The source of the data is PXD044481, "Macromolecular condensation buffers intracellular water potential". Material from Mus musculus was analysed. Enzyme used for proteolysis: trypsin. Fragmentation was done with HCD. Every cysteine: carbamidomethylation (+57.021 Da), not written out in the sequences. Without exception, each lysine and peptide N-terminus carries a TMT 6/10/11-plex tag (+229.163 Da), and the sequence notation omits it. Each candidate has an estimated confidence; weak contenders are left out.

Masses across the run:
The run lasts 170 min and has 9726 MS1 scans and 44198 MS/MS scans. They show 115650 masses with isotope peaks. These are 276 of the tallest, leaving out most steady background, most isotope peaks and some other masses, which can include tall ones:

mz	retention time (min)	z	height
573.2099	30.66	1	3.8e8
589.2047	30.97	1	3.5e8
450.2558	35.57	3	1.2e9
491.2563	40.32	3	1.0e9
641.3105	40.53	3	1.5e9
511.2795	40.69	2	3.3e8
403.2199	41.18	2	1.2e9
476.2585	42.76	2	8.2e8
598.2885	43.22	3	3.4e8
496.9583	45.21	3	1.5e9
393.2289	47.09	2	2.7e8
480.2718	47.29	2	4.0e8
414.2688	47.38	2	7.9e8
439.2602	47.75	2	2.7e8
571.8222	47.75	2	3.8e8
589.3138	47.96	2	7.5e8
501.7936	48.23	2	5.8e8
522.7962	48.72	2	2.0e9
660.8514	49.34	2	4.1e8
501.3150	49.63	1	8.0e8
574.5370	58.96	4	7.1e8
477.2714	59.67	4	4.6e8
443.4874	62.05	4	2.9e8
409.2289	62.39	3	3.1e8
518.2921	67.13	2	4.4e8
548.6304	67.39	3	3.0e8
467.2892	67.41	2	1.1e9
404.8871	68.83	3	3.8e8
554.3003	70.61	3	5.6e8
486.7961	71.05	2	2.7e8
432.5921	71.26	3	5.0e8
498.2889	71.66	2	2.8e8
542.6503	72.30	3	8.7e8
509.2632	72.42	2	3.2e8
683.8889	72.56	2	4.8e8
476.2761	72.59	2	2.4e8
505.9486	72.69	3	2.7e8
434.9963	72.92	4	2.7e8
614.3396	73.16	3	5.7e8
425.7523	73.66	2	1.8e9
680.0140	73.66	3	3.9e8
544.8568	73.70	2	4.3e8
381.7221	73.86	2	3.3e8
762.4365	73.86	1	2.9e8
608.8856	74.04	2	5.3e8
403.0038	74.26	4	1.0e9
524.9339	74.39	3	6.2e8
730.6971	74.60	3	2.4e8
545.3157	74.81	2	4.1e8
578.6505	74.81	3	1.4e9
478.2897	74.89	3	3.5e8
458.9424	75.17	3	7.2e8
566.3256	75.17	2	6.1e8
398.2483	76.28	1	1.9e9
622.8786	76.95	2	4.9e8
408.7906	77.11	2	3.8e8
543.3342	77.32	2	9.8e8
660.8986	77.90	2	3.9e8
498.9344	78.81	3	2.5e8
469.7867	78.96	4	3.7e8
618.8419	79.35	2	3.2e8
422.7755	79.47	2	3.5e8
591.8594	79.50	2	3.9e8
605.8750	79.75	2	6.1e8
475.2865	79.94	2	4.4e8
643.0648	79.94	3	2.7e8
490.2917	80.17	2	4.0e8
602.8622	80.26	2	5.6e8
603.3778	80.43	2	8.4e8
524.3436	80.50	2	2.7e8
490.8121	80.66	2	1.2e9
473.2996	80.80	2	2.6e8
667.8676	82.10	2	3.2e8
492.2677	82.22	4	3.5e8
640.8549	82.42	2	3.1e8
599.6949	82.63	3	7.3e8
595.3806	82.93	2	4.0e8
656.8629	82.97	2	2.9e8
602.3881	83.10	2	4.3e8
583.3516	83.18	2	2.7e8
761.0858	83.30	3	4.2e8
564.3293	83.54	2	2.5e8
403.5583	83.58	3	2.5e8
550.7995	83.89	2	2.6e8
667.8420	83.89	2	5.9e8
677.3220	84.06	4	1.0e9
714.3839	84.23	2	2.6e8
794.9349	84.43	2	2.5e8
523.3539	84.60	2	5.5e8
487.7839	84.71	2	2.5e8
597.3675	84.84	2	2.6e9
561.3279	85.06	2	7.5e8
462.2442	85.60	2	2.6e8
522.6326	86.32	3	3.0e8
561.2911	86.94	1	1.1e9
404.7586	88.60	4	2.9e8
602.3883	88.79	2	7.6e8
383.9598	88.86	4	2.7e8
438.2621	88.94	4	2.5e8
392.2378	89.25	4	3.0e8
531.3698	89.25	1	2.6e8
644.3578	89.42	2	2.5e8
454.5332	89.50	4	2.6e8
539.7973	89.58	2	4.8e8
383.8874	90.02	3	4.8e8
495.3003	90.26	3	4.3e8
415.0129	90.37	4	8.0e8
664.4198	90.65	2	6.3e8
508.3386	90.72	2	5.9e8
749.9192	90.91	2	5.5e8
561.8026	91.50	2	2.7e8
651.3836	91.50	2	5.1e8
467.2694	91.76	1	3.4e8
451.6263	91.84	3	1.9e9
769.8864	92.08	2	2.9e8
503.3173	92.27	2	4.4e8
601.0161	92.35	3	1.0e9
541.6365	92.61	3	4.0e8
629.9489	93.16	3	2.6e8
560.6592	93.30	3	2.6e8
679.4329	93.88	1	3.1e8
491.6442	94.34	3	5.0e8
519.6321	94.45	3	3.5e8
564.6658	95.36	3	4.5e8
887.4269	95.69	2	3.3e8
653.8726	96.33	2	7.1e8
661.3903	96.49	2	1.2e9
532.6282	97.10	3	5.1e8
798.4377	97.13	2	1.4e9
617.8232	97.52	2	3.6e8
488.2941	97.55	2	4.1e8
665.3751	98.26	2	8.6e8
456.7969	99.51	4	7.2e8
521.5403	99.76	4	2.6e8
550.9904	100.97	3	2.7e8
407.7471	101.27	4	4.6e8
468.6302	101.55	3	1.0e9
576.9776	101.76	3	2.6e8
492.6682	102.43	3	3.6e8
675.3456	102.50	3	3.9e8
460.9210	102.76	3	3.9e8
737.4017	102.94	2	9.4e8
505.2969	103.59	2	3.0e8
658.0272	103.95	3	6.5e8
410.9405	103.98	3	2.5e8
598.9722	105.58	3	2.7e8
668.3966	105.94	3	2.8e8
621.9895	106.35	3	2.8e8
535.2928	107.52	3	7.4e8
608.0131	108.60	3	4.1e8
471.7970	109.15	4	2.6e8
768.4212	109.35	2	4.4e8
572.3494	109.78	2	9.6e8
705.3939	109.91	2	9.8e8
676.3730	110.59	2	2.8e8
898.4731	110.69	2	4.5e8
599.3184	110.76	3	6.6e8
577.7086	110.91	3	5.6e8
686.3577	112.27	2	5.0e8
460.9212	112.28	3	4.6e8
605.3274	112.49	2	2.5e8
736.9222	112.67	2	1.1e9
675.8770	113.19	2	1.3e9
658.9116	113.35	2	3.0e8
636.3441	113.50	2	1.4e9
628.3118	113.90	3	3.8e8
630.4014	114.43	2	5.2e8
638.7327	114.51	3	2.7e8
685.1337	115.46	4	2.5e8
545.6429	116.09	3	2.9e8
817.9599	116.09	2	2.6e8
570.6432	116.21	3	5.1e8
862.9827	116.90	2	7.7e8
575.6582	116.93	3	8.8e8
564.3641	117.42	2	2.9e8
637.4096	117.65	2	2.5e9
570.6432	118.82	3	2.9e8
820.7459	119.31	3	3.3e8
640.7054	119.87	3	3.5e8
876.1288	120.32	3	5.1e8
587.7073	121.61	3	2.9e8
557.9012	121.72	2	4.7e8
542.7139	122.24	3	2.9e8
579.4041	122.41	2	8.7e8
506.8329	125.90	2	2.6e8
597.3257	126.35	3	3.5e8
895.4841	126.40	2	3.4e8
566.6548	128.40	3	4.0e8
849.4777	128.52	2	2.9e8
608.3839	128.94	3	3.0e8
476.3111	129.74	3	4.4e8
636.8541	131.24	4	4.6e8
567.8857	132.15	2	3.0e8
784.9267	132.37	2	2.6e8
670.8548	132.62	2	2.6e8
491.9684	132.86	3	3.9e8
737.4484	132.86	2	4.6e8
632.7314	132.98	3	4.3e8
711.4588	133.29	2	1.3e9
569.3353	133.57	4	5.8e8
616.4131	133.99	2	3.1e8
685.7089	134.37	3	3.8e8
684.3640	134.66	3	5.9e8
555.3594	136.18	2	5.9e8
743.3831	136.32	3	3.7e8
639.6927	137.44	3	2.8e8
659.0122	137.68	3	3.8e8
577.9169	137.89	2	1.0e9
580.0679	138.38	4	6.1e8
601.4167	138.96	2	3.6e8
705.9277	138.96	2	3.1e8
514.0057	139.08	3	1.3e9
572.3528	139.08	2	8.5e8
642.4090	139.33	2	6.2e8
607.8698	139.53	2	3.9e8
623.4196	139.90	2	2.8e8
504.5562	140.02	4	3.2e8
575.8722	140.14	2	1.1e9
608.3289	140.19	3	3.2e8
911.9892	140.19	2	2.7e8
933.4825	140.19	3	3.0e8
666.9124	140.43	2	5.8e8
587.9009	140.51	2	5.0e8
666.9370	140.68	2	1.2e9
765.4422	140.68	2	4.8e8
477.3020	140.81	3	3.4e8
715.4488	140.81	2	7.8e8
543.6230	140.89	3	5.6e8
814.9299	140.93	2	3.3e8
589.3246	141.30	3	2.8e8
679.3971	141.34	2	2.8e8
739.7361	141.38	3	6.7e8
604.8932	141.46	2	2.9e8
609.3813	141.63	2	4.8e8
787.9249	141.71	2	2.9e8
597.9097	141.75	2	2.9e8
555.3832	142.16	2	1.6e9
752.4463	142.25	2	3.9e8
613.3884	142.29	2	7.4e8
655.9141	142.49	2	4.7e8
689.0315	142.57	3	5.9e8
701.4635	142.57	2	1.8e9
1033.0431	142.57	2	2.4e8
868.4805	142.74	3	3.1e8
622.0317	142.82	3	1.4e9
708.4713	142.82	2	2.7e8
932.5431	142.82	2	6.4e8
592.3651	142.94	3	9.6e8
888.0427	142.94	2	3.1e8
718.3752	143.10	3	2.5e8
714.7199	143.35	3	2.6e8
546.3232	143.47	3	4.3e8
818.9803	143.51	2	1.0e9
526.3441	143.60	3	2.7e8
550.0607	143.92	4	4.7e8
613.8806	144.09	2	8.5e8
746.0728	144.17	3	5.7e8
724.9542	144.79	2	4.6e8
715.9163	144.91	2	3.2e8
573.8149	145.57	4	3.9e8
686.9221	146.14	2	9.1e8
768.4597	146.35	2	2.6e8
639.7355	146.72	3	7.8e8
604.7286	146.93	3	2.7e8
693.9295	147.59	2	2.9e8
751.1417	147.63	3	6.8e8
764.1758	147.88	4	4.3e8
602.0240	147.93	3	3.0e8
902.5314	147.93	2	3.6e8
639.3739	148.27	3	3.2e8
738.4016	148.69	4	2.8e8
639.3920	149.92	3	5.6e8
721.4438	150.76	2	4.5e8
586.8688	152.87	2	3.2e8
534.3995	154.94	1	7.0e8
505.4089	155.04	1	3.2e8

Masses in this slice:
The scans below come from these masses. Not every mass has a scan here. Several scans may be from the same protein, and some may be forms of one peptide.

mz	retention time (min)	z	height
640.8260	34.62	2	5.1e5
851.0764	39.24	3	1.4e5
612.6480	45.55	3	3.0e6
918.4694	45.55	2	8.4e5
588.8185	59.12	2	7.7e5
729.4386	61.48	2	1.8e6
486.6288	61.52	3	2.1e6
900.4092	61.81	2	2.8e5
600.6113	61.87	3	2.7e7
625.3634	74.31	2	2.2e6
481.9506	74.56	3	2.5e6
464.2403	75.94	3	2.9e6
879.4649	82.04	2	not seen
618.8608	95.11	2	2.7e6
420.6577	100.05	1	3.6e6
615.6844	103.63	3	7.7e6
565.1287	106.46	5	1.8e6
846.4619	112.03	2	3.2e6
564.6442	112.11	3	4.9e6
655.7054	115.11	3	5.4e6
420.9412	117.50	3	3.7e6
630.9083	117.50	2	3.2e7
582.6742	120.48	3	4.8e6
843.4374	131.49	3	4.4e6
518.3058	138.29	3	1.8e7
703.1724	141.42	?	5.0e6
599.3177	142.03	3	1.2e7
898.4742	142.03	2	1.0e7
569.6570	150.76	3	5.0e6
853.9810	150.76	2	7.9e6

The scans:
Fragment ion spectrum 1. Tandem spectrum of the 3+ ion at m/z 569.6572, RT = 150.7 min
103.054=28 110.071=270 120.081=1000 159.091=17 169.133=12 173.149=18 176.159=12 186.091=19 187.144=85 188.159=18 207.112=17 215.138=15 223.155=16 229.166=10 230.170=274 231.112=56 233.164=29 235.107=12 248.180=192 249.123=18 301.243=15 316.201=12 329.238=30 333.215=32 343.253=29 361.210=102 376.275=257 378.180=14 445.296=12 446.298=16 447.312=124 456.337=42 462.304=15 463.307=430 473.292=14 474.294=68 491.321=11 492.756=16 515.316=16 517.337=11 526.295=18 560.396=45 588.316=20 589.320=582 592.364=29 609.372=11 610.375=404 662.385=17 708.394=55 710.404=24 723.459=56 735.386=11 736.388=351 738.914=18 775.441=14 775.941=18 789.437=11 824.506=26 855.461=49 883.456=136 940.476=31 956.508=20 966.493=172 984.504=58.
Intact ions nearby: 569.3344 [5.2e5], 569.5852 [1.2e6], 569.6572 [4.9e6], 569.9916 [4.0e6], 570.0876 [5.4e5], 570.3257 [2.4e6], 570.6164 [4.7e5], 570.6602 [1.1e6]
Matched peaks: 120.081 imm(F) | 187.144 int. TI-CO | 207.112 int. FS-CO | 215.138 int. TI | 223.155 y2-H2O²⁺ | 230.170 whole tag | 231.112 int. FT-H2O | 235.107 int. FS | 249.123 int. FT | 333.215 a1 | 361.210 b1 | 376.275 y1 | 445.296 y2-H2O | 446.298 a2 | 463.307 y2 | 474.294 b2 | 589.320 b3 | 592.364 y3-H2O | 610.375 y3 | 708.394 a4 | 723.459 y4 | 736.388 b4 | 824.506 y5 | 855.461 a5 | 883.456 b5 | 956.508 a6 | 966.493 b6-H2O | 984.504 b6
Rank 1: MLDFFTIFSK - 0.99
Protein: Signal recognition particle receptor subunit alpha (Srpra, Q9DBG7)

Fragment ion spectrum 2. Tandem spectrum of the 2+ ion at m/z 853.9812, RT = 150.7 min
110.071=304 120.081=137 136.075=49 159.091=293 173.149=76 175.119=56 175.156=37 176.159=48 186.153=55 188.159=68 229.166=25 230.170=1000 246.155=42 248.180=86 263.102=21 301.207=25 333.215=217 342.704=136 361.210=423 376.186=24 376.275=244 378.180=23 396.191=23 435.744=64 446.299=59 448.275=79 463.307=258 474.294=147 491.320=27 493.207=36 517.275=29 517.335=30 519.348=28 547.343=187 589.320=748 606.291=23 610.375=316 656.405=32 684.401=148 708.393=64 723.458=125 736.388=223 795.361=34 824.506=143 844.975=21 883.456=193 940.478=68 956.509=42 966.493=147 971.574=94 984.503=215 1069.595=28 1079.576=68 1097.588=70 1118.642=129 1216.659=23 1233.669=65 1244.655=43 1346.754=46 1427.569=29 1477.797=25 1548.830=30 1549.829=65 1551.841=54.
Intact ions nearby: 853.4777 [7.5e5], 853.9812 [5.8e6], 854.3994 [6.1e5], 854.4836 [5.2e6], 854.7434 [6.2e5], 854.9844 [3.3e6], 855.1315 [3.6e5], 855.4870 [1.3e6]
The same neutral mass as scan 1, at another charge and at about the same time. The peaks in common include that scan's b4, b5, b6, y1, y2, y3, y4 and y5.
Matched peaks: 120.081 imm(F) | 230.170 whole tag | 263.102 int. DF | 333.215 a1 | 361.210 b1 | 376.186 int. LDF | 376.275 y1 | 378.180 int. FFT-H2O | 396.191 int. FFT | 446.299 a2 | 463.307 y2 | 474.294 b2 | 589.320 b3 | 610.375 y3 | 708.393 a4 | 723.458 y4 | 736.388 b4 | 824.506 y5 | 844.975 precursor-H2O²⁺ | 883.456 b5 | 956.509 a6 | 966.493 b6-H2O | 971.574 y6 | 984.503 b6 | 1069.595 a7 | 1079.576 b7-H2O | 1097.588 b7 | 1118.642 y7 | 1216.659 a8 | 1233.669 y8 | 1244.655 b8 | 1346.754 y9
Rank 1: MLDFFTIFSK - 0.99
Protein: Signal recognition particle receptor subunit alpha (Srpra, Q9DBG7)

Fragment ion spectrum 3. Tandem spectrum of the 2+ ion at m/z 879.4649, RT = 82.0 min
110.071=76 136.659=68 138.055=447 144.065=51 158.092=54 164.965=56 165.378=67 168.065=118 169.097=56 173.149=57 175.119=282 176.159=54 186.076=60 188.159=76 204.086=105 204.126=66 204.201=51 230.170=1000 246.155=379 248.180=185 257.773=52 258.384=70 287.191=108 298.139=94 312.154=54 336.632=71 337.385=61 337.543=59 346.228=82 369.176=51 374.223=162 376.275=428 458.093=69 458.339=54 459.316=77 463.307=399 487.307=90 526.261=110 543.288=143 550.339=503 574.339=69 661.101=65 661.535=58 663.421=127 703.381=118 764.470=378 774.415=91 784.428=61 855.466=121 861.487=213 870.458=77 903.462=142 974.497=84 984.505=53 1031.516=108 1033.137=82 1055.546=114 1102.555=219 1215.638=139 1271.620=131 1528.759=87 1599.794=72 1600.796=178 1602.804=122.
Matched peaks: 158.092 y1-NH3 | 175.119 y1 | 230.170 whole tag | 246.155 y2 | 287.191 b1 | 298.139 int. PAE | 346.228 a2 | 369.176 int. PAEA | 374.223 b2 | 459.316 a3 | 487.307 b3 | 526.261 y5-NH3 | 543.288 y5 | 574.339 b4 | 703.381 b5 | 774.415 b6 | 784.428 y8 | 855.466 y9 | 870.458 precursor-H2O²⁺ | 903.462 b7 | 974.497 b8 | 984.505 y10 | 1031.516 b9 | 1055.546 y11 | 1102.555 b10 | 1215.638 b11 | 1271.620 y13
Rank 1: GSLSEAEAGALPAEAR - 0.99
Protein: Inositol-trisphosphate 3-kinase C (Itpkc, Q7TS72)

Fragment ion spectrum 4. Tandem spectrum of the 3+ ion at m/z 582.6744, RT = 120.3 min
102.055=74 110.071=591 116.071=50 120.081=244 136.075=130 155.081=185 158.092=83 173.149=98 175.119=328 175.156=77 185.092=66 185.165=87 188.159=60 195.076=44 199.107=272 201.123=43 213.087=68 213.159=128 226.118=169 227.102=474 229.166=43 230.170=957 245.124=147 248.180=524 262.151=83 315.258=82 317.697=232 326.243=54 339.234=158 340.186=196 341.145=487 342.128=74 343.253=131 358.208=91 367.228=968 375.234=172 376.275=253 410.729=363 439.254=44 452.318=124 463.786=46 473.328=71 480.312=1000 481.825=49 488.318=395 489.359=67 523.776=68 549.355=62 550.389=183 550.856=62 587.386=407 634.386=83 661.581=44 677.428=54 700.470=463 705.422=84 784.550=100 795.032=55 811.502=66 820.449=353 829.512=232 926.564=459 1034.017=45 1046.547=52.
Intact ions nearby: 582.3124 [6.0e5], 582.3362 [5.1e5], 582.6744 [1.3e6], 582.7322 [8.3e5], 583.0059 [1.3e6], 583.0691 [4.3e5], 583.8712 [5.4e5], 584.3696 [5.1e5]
Matched peaks: 102.055 imm(E) | 110.071 imm(H) | 155.081 int. PG | 158.092 y1-NH3 | 175.119 y1 | 185.092 int. DP-CO | 185.165 int. LV-CO | 199.107 int. PE-CO | 201.123 int. LS | 213.087 int. DP | 213.159 int. LV | 226.118 int. PGA | 227.102 int. PE | 230.170 whole tag | 245.124 y2-NH3 | 262.151 y2 | 317.697 b4²⁺ | 326.243 int. LVL | 339.234 a1 | 340.186 int. PEL | 341.145 int. PGAD | 342.128 int. DPE | 358.208 y3-NH3 | 367.228 b1 | 375.234 y3 | 410.729 b6²⁺ | 439.254 int. PELV | 452.318 a2 | 463.786 y8²⁺ | 480.312 b2 | 488.318 y4 | 523.776 b8²⁺ | 587.386 y5 | 634.386 b4 | 677.428 a5 | 700.470 y6 | 705.422 b5 | 811.502 y7-H2O | 820.449 b6 | 829.512 y7 | 926.564 y8 | 1046.547 b8
Rank 1: HLPGADPELVLLSR - 0.99
Protein: Selenoprotein M (Selenom, Q8VHC3)

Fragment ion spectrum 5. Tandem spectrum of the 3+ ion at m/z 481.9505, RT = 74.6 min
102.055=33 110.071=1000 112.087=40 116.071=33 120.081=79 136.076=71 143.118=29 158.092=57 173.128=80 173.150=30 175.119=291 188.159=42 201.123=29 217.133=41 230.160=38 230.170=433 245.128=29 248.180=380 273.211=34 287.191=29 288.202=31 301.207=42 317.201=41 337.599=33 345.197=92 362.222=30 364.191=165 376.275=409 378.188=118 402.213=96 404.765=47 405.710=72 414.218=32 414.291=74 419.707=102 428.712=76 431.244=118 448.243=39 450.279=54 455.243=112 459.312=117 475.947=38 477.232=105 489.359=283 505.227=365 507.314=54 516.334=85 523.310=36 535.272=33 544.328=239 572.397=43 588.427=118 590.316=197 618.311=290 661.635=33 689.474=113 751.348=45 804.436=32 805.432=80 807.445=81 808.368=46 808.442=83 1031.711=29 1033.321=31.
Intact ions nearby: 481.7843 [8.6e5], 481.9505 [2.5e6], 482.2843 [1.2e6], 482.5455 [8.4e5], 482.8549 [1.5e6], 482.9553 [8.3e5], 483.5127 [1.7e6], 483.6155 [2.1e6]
Matched peaks: 110.071 imm(H) | 173.128 int. TV-CO | 201.123 int. TV | 230.170 whole tag | 317.201 a1 | 345.197 b1 | 376.275 y1 | 378.188 b4²⁺ | 404.765 y5-H2O²⁺ | 419.707 b5-H2O²⁺ | 428.712 b5²⁺ | 475.947 precursor-H2O³⁺ | 477.232 a2 | 489.359 y2 | 505.227 b2 | 588.427 y3 | 590.316 a3 | 618.311 b3 | 689.474 y4
Rank 1: DCIHTVLK - 0.99
Protein: Dynein light chain Tctex-type protein 2B (Dynlt2b, Q9CQ66)

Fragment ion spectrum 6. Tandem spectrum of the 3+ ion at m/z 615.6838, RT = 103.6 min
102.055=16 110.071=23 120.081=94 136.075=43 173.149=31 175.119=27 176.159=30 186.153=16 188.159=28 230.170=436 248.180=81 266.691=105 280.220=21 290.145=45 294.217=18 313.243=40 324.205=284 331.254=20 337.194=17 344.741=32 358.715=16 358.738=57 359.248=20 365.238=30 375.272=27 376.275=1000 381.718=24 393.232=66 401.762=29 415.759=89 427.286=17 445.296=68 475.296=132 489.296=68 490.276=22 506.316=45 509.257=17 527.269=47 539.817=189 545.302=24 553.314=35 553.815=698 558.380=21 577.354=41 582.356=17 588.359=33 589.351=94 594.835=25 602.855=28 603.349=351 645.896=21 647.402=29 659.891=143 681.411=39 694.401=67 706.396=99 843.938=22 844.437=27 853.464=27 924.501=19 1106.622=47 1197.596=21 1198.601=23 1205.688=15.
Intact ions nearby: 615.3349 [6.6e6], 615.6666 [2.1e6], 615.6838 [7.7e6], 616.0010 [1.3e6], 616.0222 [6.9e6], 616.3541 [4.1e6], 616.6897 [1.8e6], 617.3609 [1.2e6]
Matched peaks: 102.055 imm(E) | 120.081 imm(F) | 230.170 whole tag | 358.738 b2²⁺ | 359.248 y1-NH3 | 376.275 y1 | 415.759 b3²⁺ | 445.296 y2-H2O | 489.296 b4²⁺ | 545.302 b5-NH3²⁺ | 553.815 b5²⁺ | 1106.622 b5
Rank 1: EKNFEEFSK - 0.35; or something unlisted - 0.65
Protein: Mediator of RNA polymerase II transcription subunit 1 (Med1, Q925J9), if the peptide is right

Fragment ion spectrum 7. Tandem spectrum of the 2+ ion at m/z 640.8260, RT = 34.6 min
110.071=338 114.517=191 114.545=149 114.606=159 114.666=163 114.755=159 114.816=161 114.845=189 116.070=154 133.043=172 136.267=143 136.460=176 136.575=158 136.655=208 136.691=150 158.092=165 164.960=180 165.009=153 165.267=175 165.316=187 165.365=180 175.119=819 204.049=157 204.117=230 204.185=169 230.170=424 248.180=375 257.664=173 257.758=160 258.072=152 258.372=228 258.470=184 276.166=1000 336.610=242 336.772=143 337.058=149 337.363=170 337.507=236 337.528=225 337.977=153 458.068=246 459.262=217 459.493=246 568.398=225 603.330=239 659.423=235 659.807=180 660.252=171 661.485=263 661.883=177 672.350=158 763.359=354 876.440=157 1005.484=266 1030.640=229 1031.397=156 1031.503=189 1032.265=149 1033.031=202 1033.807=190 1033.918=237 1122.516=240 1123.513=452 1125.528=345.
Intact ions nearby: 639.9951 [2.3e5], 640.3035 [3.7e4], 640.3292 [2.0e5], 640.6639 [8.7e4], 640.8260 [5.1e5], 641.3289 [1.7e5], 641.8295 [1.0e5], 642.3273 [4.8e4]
Matched peaks: 133.043 imm(C(cam)) | 158.092 y1-NH3 | 175.119 y1 | 230.170 whole tag | 276.166 y2 | 603.330 b4 | 763.359 b5 | 876.440 b6 | 1005.484 b7
Rank 1: STGQCLETR - 0.99
Protein: NHS-like protein 1 (Nhsl1, Q8CAF4)

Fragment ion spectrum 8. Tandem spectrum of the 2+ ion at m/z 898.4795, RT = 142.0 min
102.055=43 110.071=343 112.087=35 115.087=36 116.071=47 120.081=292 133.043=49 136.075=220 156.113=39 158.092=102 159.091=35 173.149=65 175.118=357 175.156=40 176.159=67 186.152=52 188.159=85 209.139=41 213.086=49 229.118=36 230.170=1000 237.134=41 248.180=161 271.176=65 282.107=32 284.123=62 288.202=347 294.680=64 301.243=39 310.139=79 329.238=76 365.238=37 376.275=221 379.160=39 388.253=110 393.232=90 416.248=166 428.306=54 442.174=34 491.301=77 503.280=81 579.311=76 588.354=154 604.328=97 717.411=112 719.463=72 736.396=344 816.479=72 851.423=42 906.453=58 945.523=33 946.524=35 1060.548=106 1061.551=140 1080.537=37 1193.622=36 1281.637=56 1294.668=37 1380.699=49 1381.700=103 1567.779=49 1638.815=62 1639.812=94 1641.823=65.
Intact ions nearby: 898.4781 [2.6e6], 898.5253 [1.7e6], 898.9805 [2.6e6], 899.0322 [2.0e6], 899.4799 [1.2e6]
Matched peaks: 102.055 imm(E) | 112.087 imm(R-NH3) | 136.075 imm(Y) | 158.092 y1-NH3 | 159.091 imm(W) | 175.118 y1 | 230.170 whole tag | 271.176 y2-NH3 | 288.202 y2 | 388.253 a1 | 416.248 b1 | 503.280 b2 | 604.328 b3 | 717.411 b4 | 736.396 y6 | 816.479 b5 | 851.423 y7 | 945.523 b6 | 946.524 b6 13C | 1060.548 b7 | 1061.551 b7 13C | 1380.699 y12
Rank 1: WSTLVEDYGVELR - 0.90
Protein: 26S proteasome non-ATPase regulatory subunit 12 (Psmd12, Q9D8W5)

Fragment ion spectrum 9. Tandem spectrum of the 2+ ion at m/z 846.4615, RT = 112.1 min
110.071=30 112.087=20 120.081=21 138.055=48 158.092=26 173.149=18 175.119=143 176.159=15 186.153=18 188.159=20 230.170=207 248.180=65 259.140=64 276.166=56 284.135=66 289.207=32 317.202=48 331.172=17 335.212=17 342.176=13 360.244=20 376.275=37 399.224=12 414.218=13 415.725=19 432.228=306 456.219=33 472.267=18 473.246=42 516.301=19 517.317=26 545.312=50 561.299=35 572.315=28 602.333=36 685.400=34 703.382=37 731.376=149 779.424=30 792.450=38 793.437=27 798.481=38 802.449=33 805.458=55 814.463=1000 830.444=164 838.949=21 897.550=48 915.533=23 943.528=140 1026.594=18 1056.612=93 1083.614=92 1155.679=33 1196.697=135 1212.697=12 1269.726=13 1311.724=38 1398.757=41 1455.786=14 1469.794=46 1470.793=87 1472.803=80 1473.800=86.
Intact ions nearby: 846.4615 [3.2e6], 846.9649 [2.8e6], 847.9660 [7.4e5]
Matched peaks: 112.087 imm(R-NH3) | 158.092 y1-NH3 | 175.119 y1 | 230.170 whole tag | 259.140 y2-NH3 | 276.166 y2 | 289.207 a1 | 317.202 b1 | 399.224 int. IGEV | 414.218 b2-H2O | 432.228 b2 | 472.267 y9-H2O²⁺ | 473.246 y5-CH4SO | 517.317 a3 | 545.312 b3 | 572.315 y6-CH4SO | 602.333 b4 | 685.400 y7-CH4SO | 703.382 a5 | 731.376 b5 | 798.481 y8-CH4SO | 802.449 a6 | 814.463 precursor-CH4SO²⁺ | 830.444 b6 | 897.550 y9-CH4SO | 915.533 a7 | 943.528 b7 | 1026.594 y10-CH4SO | 1056.612 b8 | 1083.614 y11-CH4SO | 1155.679 b9 | 1196.697 y12-CH4SO | 1212.697 b10 | 1269.726 b11 | 1311.724 y13-CH4SO | 1398.757 b12-H2O
Rank 1: SDIGEVILVGGM[Oxidation]TR - 0.99
Protein: Stress-70 protein, mitochondrial (Hspa9, P38647)

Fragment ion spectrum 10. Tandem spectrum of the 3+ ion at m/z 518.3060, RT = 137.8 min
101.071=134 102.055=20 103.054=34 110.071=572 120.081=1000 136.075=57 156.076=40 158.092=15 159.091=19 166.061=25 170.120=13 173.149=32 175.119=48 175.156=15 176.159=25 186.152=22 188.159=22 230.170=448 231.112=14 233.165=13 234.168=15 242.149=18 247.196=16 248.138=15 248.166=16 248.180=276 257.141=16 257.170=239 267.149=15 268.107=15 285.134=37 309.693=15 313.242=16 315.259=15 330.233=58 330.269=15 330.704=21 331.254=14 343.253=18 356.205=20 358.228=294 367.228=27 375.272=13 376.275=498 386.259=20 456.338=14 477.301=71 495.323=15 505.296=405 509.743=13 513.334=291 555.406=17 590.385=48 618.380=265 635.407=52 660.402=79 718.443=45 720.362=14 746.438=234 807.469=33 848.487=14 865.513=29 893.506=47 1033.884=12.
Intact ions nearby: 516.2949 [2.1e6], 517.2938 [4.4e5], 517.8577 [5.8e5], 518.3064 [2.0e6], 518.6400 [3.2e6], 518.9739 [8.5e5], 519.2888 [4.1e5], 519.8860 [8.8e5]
Matched peaks: 101.071 imm(Q) | 110.071 imm(H) | 120.081 imm(F) | 230.170 whole tag | 242.149 int. LQ | 257.141 int. FH-CO | 257.170 y2²⁺ | 285.134 int. FH | 330.233 a1 | 330.704 y3²⁺ | 358.228 b1 | 376.275 y1 | 477.301 a2 | 495.323 y2-H2O | 505.296 b2 | 513.334 y2 | 590.385 a3 | 618.380 b3 | 660.402 y3 | 718.443 a4 | 746.438 b4 | 807.469 y4 | 865.513 a5 | 893.506 b5
Rank 1: QFLQFFHK - 0.99
Protein: Calcium uniporter regulatory subunit MCUb, mitochondrial (Mcub, Q810S1)

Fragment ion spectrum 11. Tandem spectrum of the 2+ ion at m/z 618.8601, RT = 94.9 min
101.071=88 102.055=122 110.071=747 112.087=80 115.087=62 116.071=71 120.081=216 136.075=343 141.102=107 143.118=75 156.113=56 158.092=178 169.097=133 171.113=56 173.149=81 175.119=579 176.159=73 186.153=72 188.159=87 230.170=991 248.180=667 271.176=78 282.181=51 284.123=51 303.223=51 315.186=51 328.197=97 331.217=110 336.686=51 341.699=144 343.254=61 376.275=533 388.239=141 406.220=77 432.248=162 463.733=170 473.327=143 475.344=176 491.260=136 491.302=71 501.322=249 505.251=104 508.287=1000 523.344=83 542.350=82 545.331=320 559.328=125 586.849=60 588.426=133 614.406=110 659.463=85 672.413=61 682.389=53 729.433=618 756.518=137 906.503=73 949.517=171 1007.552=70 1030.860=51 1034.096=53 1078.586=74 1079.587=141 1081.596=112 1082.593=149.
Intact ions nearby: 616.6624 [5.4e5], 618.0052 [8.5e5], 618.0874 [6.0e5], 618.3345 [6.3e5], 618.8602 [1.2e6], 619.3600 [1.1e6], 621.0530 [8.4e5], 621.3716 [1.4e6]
Matched peaks: 112.087 imm(R-NH3) | 136.075 imm(Y) | 158.092 y1-NH3 | 175.119 y1 | 230.170 whole tag | 271.176 y2-NH3 | 303.223 a1 | 328.197 y3-NH3 | 331.217 b1 | 388.239 b2 | 473.327 a3 | 491.260 y4-NH3 | 501.322 b3 | 508.287 y4 | 614.406 b4 | 729.433 b5 | 906.503 y8 | 949.517 b7
Rank 1: TGIIDYGIR - 0.99
Protein: Tumor necrosis factor-inducible gene 6 protein (Tnfaip6, O08859)

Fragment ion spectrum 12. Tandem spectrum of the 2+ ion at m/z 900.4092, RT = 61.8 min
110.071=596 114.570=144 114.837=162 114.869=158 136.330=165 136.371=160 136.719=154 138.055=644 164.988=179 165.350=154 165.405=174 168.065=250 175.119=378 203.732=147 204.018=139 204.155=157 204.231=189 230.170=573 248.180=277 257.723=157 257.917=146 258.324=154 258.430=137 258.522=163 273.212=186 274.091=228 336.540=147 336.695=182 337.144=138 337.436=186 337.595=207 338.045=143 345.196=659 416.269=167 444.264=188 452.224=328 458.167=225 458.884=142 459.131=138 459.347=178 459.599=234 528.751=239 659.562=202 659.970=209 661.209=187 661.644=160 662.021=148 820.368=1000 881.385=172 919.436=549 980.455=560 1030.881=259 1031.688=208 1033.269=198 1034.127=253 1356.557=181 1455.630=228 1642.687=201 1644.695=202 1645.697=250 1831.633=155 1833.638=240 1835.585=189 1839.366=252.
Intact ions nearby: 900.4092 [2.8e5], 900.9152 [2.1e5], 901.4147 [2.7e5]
Matched peaks: 110.071 imm(H) | 175.119 y1 | 230.170 whole tag | 345.196 b1 | 416.269 a2 | 444.264 b2 | 452.224 y3 | 528.751 b7²⁺ | 820.368 b5 | 881.385 y6 | 919.436 b6 | 980.455 y7 | 1356.557 y10 | 1455.630 y11
Rank 1: DVTCDVHYENYR - 0.99
Protein: Septin-5 (Septin5, Q9Z2Q6)

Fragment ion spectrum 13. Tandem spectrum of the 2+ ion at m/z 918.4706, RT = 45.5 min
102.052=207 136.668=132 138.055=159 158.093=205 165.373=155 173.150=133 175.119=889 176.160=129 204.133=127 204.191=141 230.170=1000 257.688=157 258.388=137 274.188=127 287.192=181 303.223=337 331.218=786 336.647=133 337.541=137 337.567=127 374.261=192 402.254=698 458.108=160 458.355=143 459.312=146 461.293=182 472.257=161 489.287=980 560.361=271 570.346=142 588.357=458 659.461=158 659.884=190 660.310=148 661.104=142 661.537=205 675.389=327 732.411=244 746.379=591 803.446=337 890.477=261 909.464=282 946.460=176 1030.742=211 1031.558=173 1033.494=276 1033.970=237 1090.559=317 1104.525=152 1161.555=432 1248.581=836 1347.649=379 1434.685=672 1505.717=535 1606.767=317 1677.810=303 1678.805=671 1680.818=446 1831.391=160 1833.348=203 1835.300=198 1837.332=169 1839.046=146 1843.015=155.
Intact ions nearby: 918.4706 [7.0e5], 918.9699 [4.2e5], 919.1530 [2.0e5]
Matched peaks: 158.093 y1-NH3 | 175.119 y1 | 230.170 whole tag | 274.188 y2 | 303.223 a1 | 331.218 b1 | 374.261 a2 | 402.254 b2 | 461.293 a3 | 489.287 b3 | 560.361 a4 | 570.346 b4-H2O | 588.357 b4 | 675.389 b5 | 732.411 b6 | 746.379 y7 | 803.446 b7 | 890.477 b8 | 909.464 precursor-H2O²⁺ | 946.460 y9 | 1033.494 y10 | 1090.559 b10 | 1104.525 y11 | 1161.555 y12 | 1248.581 y13 | 1347.649 y14 | 1434.685 b14 | 1505.717 y16
Rank 1: TASVSGASAEASGEQVR - 0.99
Protein: Centrosomal protein of 170 kDa protein B (Cep170b, Q80U49)

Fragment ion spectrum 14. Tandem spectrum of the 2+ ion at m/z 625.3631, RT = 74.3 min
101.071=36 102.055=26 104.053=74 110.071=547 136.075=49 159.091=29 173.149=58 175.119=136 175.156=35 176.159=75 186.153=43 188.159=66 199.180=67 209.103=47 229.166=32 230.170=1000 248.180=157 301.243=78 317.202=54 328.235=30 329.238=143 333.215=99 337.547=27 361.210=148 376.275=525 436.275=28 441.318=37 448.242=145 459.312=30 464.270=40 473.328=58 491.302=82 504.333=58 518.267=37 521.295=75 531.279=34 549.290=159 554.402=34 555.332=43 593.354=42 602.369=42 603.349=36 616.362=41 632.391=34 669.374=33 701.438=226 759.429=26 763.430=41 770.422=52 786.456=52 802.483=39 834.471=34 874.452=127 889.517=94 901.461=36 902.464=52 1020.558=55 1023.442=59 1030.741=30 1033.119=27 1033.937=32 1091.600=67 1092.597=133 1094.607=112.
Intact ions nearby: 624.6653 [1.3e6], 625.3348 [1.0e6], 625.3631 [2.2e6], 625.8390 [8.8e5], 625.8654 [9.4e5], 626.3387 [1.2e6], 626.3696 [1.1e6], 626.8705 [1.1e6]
Matched peaks: 104.053 imm(M) | 230.170 whole tag | 333.215 a1 | 361.210 b1 | 376.275 y1 | 448.242 b2 | 491.302 y2 | 521.295 a3 | 531.279 b3-H2O | 549.290 b3 | 616.362 precursor-H2O²⁺ | 701.438 y4 | 759.429 b5 | 802.483 y5 | 874.452 b6 | 889.517 y6
Rank 1: MSTPIDK - 0.95
Protein: Serine/threonine-protein kinase RIO1 (Riok1, Q922Q2)

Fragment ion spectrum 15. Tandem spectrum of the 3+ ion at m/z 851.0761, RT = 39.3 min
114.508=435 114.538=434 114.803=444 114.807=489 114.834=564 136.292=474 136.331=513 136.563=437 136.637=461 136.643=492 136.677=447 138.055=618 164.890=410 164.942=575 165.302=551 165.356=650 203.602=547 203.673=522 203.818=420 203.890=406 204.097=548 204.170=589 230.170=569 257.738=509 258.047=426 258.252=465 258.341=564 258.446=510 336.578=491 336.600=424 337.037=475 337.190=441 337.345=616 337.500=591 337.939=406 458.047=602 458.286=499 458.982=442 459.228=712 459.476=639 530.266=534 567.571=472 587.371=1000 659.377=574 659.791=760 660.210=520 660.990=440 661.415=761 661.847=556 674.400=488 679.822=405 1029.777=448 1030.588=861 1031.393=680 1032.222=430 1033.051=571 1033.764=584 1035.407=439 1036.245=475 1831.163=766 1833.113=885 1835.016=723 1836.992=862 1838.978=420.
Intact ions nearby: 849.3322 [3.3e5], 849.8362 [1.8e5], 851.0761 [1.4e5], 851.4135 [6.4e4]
Matched peaks: 230.170 whole tag | 530.266 b8²⁺ | 587.371 y3 | 674.400 y4 | 679.822 b11²⁺
Rank 1: SRSEPSADSPDSPSSCSPNK at M+1 - 0.60; or something unlisted - 0.40
Protein: NHS-like protein 1 (Nhsl1, Q8CAF4), if the peptide is right

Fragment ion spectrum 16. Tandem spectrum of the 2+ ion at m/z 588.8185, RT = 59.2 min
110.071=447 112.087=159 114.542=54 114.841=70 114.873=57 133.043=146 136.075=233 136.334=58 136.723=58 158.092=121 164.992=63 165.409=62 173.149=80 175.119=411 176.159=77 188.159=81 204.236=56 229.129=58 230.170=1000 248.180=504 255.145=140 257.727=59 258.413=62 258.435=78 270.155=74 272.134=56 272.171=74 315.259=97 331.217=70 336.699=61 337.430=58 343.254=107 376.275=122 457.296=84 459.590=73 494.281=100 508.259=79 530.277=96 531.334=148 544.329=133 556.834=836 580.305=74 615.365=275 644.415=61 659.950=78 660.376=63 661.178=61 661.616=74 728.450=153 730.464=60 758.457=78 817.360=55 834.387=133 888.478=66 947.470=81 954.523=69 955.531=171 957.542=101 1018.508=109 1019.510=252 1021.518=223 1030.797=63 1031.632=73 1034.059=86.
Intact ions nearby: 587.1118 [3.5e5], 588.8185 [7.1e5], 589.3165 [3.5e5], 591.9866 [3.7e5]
Matched peaks: 112.087 imm(R-NH3) | 133.043 imm(C(cam)) | 158.092 y1-NH3 | 175.119 y1 | 230.170 whole tag | 272.134 y2-NH3 | 315.259 a1 | 343.254 b1 | 457.296 b2 | 544.329 b3 | 580.305 precursor-NH3²⁺ | 615.365 b4 | 728.450 b5 | 817.360 y7-NH3 | 834.387 y7 | 888.478 b6
Rank 1: LNSALCNR - 0.99
Protein: Dual E2 ubiquitin-conjugating enzyme/E3 ubiquitin-protein ligase BIRC6 (Birc6, O88738)

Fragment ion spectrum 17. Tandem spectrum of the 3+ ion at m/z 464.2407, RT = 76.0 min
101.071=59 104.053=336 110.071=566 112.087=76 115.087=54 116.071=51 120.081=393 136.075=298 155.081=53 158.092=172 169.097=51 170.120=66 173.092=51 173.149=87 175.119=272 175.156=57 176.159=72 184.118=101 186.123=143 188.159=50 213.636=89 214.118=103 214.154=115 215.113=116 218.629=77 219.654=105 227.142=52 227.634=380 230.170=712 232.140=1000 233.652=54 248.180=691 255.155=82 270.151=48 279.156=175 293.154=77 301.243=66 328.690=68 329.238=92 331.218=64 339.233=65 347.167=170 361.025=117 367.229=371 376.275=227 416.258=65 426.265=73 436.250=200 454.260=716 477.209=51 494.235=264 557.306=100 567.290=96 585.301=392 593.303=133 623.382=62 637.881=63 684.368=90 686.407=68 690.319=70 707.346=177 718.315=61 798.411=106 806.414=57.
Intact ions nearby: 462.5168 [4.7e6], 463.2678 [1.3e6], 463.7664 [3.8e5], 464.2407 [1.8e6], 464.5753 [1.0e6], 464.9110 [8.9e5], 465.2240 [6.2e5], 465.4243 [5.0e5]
Matched peaks: 104.053 imm(M) | 110.071 imm(H) | 112.087 imm(R-NH3) | 120.081 imm(F) | 158.092 y1-NH3 | 175.119 y1 | 184.118 b1²⁺ | 186.123 int. VN-CO | 214.118 int. VN | 215.113 y2-NH3 | 218.629 b2-H2O²⁺ | 227.634 b2²⁺ | 230.170 whole tag | 232.140 y2 | 293.154 b3²⁺ | 339.233 a1 | 347.167 y3 | 367.229 b1 | 426.265 a2 | 436.250 b2-H2O | 454.260 b2 | 477.209 y4-NH3 | 494.235 y4 | 557.306 a3 | 567.290 b3-H2O | 585.301 b3 | 593.303 y5 | 684.368 b4 | 690.319 y6-NH3 | 707.346 y6 | 798.411 b5 | 806.414 y7
Rank 1: HSMVNVFDGR - 0.99
Protein: NHS-like protein 1 (Nhsl1, Q8CAF4)

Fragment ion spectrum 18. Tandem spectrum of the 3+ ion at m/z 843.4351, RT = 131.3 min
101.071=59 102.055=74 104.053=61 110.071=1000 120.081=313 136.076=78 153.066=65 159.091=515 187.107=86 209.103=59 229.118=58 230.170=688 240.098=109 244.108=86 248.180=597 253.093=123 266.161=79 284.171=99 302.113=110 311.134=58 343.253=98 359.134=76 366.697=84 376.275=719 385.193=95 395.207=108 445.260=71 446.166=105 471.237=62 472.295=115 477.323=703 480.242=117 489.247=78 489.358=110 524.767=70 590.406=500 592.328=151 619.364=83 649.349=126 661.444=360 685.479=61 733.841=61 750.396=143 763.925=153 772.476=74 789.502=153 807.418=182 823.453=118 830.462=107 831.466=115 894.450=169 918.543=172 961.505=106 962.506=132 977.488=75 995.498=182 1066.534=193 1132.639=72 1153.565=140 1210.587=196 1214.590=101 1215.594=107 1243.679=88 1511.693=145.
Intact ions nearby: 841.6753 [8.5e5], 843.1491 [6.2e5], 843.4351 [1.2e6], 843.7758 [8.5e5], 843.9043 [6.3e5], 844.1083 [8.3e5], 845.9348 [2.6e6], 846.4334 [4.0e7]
Matched peaks: 101.071 imm(Q) | 102.055 imm(E) | 120.081 imm(F) | 159.091 imm(W) | 229.118 int. VE | 230.170 whole tag | 244.108 int. GW | 302.113 int. WD | 359.134 int. GWD | 376.275 y1 | 445.260 b3 | 446.166 int. SGWD | 477.323 y2 | 590.406 y3 | 592.328 b4 | 649.349 b5 | 661.444 y4 | 750.396 b6 | 772.476 y5-NH3 | 789.502 y5 | 807.418 b7 | 894.450 b8 | 918.543 y6 | 977.488 b9-H2O | 995.498 b9 | 1066.534 b10 | 1132.639 y8 | 1153.565 b11 | 1210.587 b12 | 1511.693 b14
Rank 1: GTGFGTGSTASGWDVEQALTK - 0.99
Protein: Dual E2 ubiquitin-conjugating enzyme/E3 ubiquitin-protein ligase BIRC6 (Birc6, O88738)

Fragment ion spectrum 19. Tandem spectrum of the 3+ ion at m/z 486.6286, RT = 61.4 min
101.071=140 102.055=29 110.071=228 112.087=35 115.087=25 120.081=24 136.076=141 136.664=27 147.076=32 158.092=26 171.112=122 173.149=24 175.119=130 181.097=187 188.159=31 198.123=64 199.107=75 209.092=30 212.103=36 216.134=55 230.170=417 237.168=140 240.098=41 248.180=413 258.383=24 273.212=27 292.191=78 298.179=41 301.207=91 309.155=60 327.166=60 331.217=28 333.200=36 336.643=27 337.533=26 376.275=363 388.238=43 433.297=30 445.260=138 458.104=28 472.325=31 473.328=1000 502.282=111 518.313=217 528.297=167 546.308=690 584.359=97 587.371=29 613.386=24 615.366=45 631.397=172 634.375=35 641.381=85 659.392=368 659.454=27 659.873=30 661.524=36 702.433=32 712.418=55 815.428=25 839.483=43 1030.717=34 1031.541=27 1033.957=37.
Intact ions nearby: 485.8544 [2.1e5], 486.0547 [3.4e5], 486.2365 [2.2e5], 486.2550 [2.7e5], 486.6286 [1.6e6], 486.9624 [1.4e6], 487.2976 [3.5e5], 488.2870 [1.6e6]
Matched peaks: 101.071 imm(Q) | 171.112 int. PT-CO | 181.097 int. PT-H2O | 199.107 int. PT | 230.170 whole tag | 237.168 y2²⁺ | 273.212 a1 | 301.207 b1 | 309.155 int. PTQ-H2O | 327.166 int. PTQ | 376.275 y1 | 388.238 b2 | 445.260 b3 | 473.328 y2 | 518.313 a4 | 528.297 b4-H2O | 546.308 b4 | 584.359 y3-NH3 | 631.397 a5 | 641.381 b5-H2O | 659.392 b5 | 702.433 y4 | 839.483 b7-H2O
Rank 1: ASGTLPTQPK - 0.99
Protein: Eukaryotic translation initiation factor 4E transporter (Eif4enif1, Q9EST3)

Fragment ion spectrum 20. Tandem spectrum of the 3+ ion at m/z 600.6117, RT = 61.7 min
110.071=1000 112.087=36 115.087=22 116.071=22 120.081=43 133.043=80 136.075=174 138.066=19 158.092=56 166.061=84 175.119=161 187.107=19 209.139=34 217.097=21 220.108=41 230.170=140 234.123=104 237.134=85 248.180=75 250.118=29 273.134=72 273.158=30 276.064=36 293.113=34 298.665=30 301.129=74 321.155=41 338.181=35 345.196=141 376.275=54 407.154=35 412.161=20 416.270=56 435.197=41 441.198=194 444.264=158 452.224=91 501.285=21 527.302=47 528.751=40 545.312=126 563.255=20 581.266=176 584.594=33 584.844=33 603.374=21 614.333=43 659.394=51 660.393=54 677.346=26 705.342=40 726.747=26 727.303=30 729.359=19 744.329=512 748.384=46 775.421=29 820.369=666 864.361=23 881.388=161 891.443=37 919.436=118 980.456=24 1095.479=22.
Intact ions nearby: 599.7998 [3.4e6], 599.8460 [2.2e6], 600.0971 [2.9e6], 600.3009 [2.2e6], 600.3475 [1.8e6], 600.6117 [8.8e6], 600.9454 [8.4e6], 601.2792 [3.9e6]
The same neutral mass as scan 12, in a different charge state and at about the same time. Shared peaks include scan 12's b2, b5, b6, b7²⁺, y1, y3, y6 and y7.
Matched peaks: 110.071 imm(H) | 112.087 imm(R-NH3) | 133.043 imm(C(cam)) | 136.075 imm(Y) | 158.092 y1-NH3 | 175.119 y1 | 209.139 int. VH-CO | 230.170 whole tag | 237.134 int. VH | 273.134 int. HY-CO | 276.064 int. CD | 293.113 int. YE | 301.129 int. HY | 321.155 y2-NH3 | 338.181 y2 | 345.196 b1 | 407.154 int. YEN | 416.270 a2 | 435.197 y3-NH3 | 441.198 y6²⁺ | 444.264 b2 | 452.224 y3 | 527.302 b3-H2O | 528.751 b7²⁺ | 545.312 b3 | 563.255 y4-H2O | 581.266 y4 | 677.346 a4 | 705.342 b4 | 727.303 y5-NH3 | 744.329 y5 | 820.369 b5 | 864.361 y6-NH3 | 881.388 y6 | 891.443 a6 | 919.436 b6 | 980.456 y7 | 1095.479 y8
Rank 1: DVTCDVHYENYR - 0.99
Protein: Septin-5 (Septin5, Q9Z2Q6)

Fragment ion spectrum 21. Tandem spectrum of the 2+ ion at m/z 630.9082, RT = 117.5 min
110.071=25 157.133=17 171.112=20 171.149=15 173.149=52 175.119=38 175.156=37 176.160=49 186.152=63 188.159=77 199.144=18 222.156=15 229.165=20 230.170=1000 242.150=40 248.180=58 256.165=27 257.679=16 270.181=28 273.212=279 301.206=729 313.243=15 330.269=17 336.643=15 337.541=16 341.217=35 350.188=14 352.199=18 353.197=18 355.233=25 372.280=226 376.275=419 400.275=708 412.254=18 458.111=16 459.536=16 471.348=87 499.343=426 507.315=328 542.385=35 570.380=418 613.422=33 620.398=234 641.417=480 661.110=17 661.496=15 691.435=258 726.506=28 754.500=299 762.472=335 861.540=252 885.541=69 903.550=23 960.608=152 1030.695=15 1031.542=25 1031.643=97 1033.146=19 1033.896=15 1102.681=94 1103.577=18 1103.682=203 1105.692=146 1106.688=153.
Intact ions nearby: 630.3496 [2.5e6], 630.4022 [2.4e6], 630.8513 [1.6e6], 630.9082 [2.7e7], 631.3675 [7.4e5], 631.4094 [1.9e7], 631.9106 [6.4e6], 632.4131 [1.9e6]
Matched peaks: 171.112 int. VA | 171.149 int. VV-CO | 199.144 int. VV | 230.170 whole tag | 242.150 int. VAA | 256.165 int. AAL | 270.181 int. VVA | 273.212 a1 | 301.206 b1 | 341.217 int. VVAA | 355.233 int. VAAL | 372.280 a2 | 376.275 y1 | 400.275 b2 | 471.348 a3 | 499.343 b3 | 507.315 y2 | 542.385 a4 | 570.380 b4 | 613.422 a5 | 620.398 y3 | 641.417 b5 | 691.435 y4 | 726.506 a6 | 754.500 b6 | 762.472 y5 | 861.540 y6 | 885.541 b7 | 960.608 y7
Rank 1: AVVAALMK - 0.99
Protein: Signal recognition particle receptor subunit alpha (Srpra, Q9DBG7)

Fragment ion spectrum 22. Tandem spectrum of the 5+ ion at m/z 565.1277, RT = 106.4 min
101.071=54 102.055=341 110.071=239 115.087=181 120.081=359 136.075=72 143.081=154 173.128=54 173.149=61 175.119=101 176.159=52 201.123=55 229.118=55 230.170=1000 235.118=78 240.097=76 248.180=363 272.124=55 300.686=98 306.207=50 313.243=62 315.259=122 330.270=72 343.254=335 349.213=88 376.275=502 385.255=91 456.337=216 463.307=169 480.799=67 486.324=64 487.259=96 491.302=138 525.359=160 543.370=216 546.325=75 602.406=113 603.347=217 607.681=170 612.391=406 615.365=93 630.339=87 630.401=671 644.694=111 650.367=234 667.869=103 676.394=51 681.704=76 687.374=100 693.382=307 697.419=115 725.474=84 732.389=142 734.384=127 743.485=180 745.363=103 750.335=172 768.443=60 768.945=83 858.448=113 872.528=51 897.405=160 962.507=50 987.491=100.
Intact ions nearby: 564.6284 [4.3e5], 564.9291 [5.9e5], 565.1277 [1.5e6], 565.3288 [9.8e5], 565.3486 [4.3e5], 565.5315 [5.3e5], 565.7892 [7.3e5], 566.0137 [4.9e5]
Matched peaks: 101.071 imm(Q) | 102.055 imm(E) | 173.128 int. IS-CO | 201.123 int. IS | 230.170 whole tag | 315.259 a1 | 343.254 b1 | 376.275 y1 | 456.337 b2 | 486.324 int. QK | 491.302 y2 | 525.359 b3-H2O | 543.370 b3 | 546.325 y6²⁺ | 602.406 a4 | 603.347 y7²⁺ | 607.681 y10³⁺ | 612.391 b4-H2O | 615.365 int. EQK | 630.401 b4 | 650.367 y11³⁺ | 667.869 y8²⁺ | 693.382 y12³⁺ | 725.474 b5-H2O | 732.389 y9²⁺ | 734.384 y5 | 743.485 b5 | 872.528 b6
Rank 1: IISSIEQKEENKGGEDK at M+1 - 0.99
Protein: 14-3-3 protein epsilon (Ywhae, P62259)

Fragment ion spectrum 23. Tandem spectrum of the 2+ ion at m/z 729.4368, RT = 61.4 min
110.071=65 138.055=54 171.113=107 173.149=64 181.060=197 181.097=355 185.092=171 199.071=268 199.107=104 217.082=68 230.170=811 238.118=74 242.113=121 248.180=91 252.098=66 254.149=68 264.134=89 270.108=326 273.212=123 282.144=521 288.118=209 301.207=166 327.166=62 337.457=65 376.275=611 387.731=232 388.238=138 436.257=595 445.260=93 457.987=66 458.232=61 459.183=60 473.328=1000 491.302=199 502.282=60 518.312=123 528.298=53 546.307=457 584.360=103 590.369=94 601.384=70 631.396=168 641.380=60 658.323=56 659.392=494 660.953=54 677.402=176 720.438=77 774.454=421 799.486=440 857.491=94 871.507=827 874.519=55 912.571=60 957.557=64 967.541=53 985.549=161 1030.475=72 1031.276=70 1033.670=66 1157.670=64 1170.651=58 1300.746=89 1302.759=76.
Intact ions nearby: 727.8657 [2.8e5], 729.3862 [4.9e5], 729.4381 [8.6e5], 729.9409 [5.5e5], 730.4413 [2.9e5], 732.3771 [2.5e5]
Same neutral mass as scan 19, at another charge and at about the same time. Shared peaks include scan 19's b1, b2, b3, b4, b5, y1 and y2.
Matched peaks: 230.170 whole tag | 273.212 a1 | 301.207 b1 | 327.166 int. PTQ | 376.275 y1 | 388.238 b2 | 445.260 b3 | 473.328 y2 | 518.312 a4 | 528.298 b4-H2O | 546.307 b4 | 584.360 y3-NH3 | 601.384 y3 | 631.396 a5 | 641.380 b5-H2O | 659.392 b5 | 720.438 precursor-H2O²⁺ | 799.486 y5 | 857.491 b7 | 912.571 y6 | 957.557 a8 | 967.541 b8-H2O | 985.549 b8 | 1157.670 y9
Rank 1: ASGTLPTQPK - 0.99
Protein: Eukaryotic translation initiation factor 4E transporter (Eif4enif1, Q9EST3)

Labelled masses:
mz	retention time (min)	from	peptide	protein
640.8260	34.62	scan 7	STGQCLETR	Nhsl1
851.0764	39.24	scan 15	SRSEPSADSPDSPSSCSPNK at M+1 (uncertain)	Nhsl1, if the peptide is right
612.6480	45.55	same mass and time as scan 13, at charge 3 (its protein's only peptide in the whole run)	TASVSGASAEASGEQVR	Cep170b (rests on one peptide)
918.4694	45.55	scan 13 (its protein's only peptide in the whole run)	TASVSGASAEASGEQVR	Cep170b (rests on one peptide)
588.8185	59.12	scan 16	LNSALCNR	Birc6
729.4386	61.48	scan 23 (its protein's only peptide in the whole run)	ASGTLPTQPK	Eif4enif1 (rests on one peptide)
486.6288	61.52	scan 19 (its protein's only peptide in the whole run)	ASGTLPTQPK	Eif4enif1 (rests on one peptide)
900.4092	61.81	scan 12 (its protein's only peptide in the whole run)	DVTCDVHYENYR	Septin5 (rests on one peptide)
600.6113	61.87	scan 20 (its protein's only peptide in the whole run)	DVTCDVHYENYR	Septin5 (rests on one peptide)
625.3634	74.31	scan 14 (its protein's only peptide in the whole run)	MSTPIDK	Riok1 (rests on one peptide)
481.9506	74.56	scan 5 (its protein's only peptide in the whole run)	DCIHTVLK	Dynlt2b (rests on one peptide)
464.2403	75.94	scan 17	HSMVNVFDGR	Nhsl1
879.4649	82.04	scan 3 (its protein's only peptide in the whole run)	GSLSEAEAGALPAEAR	Itpkc (rests on one peptide)
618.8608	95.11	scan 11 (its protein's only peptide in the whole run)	TGIIDYGIR	Tnfaip6 (rests on one peptide)
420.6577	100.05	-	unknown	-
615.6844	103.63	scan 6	EKNFEEFSK (only a guess)	Med1, if the peptide is right
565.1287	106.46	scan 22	IISSIEQKEENKGGEDK at M+1	Ywhae
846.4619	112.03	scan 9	SDIGEVILVGGM[Oxidation]TR	Hspa9
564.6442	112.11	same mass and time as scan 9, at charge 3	SDIGEVILVGGM[Oxidation]TR	Hspa9
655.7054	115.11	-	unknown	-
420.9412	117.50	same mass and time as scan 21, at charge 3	AVVAALMK	Srpra
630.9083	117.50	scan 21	AVVAALMK	Srpra
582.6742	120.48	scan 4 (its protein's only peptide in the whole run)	HLPGADPELVLLSR	Selenom (rests on one peptide)
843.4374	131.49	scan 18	GTGFGTGSTASGWDVEQALTK	Birc6
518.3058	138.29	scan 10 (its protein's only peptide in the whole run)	QFLQFFHK	Mcub (rests on one peptide)
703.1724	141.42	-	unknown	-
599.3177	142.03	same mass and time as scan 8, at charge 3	WSTLVEDYGVELR	Psmd12
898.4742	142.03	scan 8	WSTLVEDYGVELR	Psmd12
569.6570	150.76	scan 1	MLDFFTIFSK	Srpra
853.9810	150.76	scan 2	MLDFFTIFSK	Srpra

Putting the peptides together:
- Scans 1, 2 and 21: 2 peptides of Signal recognition particle receptor subunit alpha (Srpra, Q9DBG7). These scans cover residues 1-10 and 628-635 of its 636 residues.
- Scans 7 and 17: 2 peptides of NHS-like protein 1 (Nhsl1, Q8CAF4). These scans cover residues 256-264 and 628-637 of its 1587 residues. Scan 15 may belong here too.
- Scans 16 and 18: 2 peptides of Dual E2 ubiquitin-conjugating enzyme/E3 ubiquitin-protein ligase BIRC6 (Birc6, O88738). These scans cover residues 775-782 and 4316-4336 of its 4882 residues.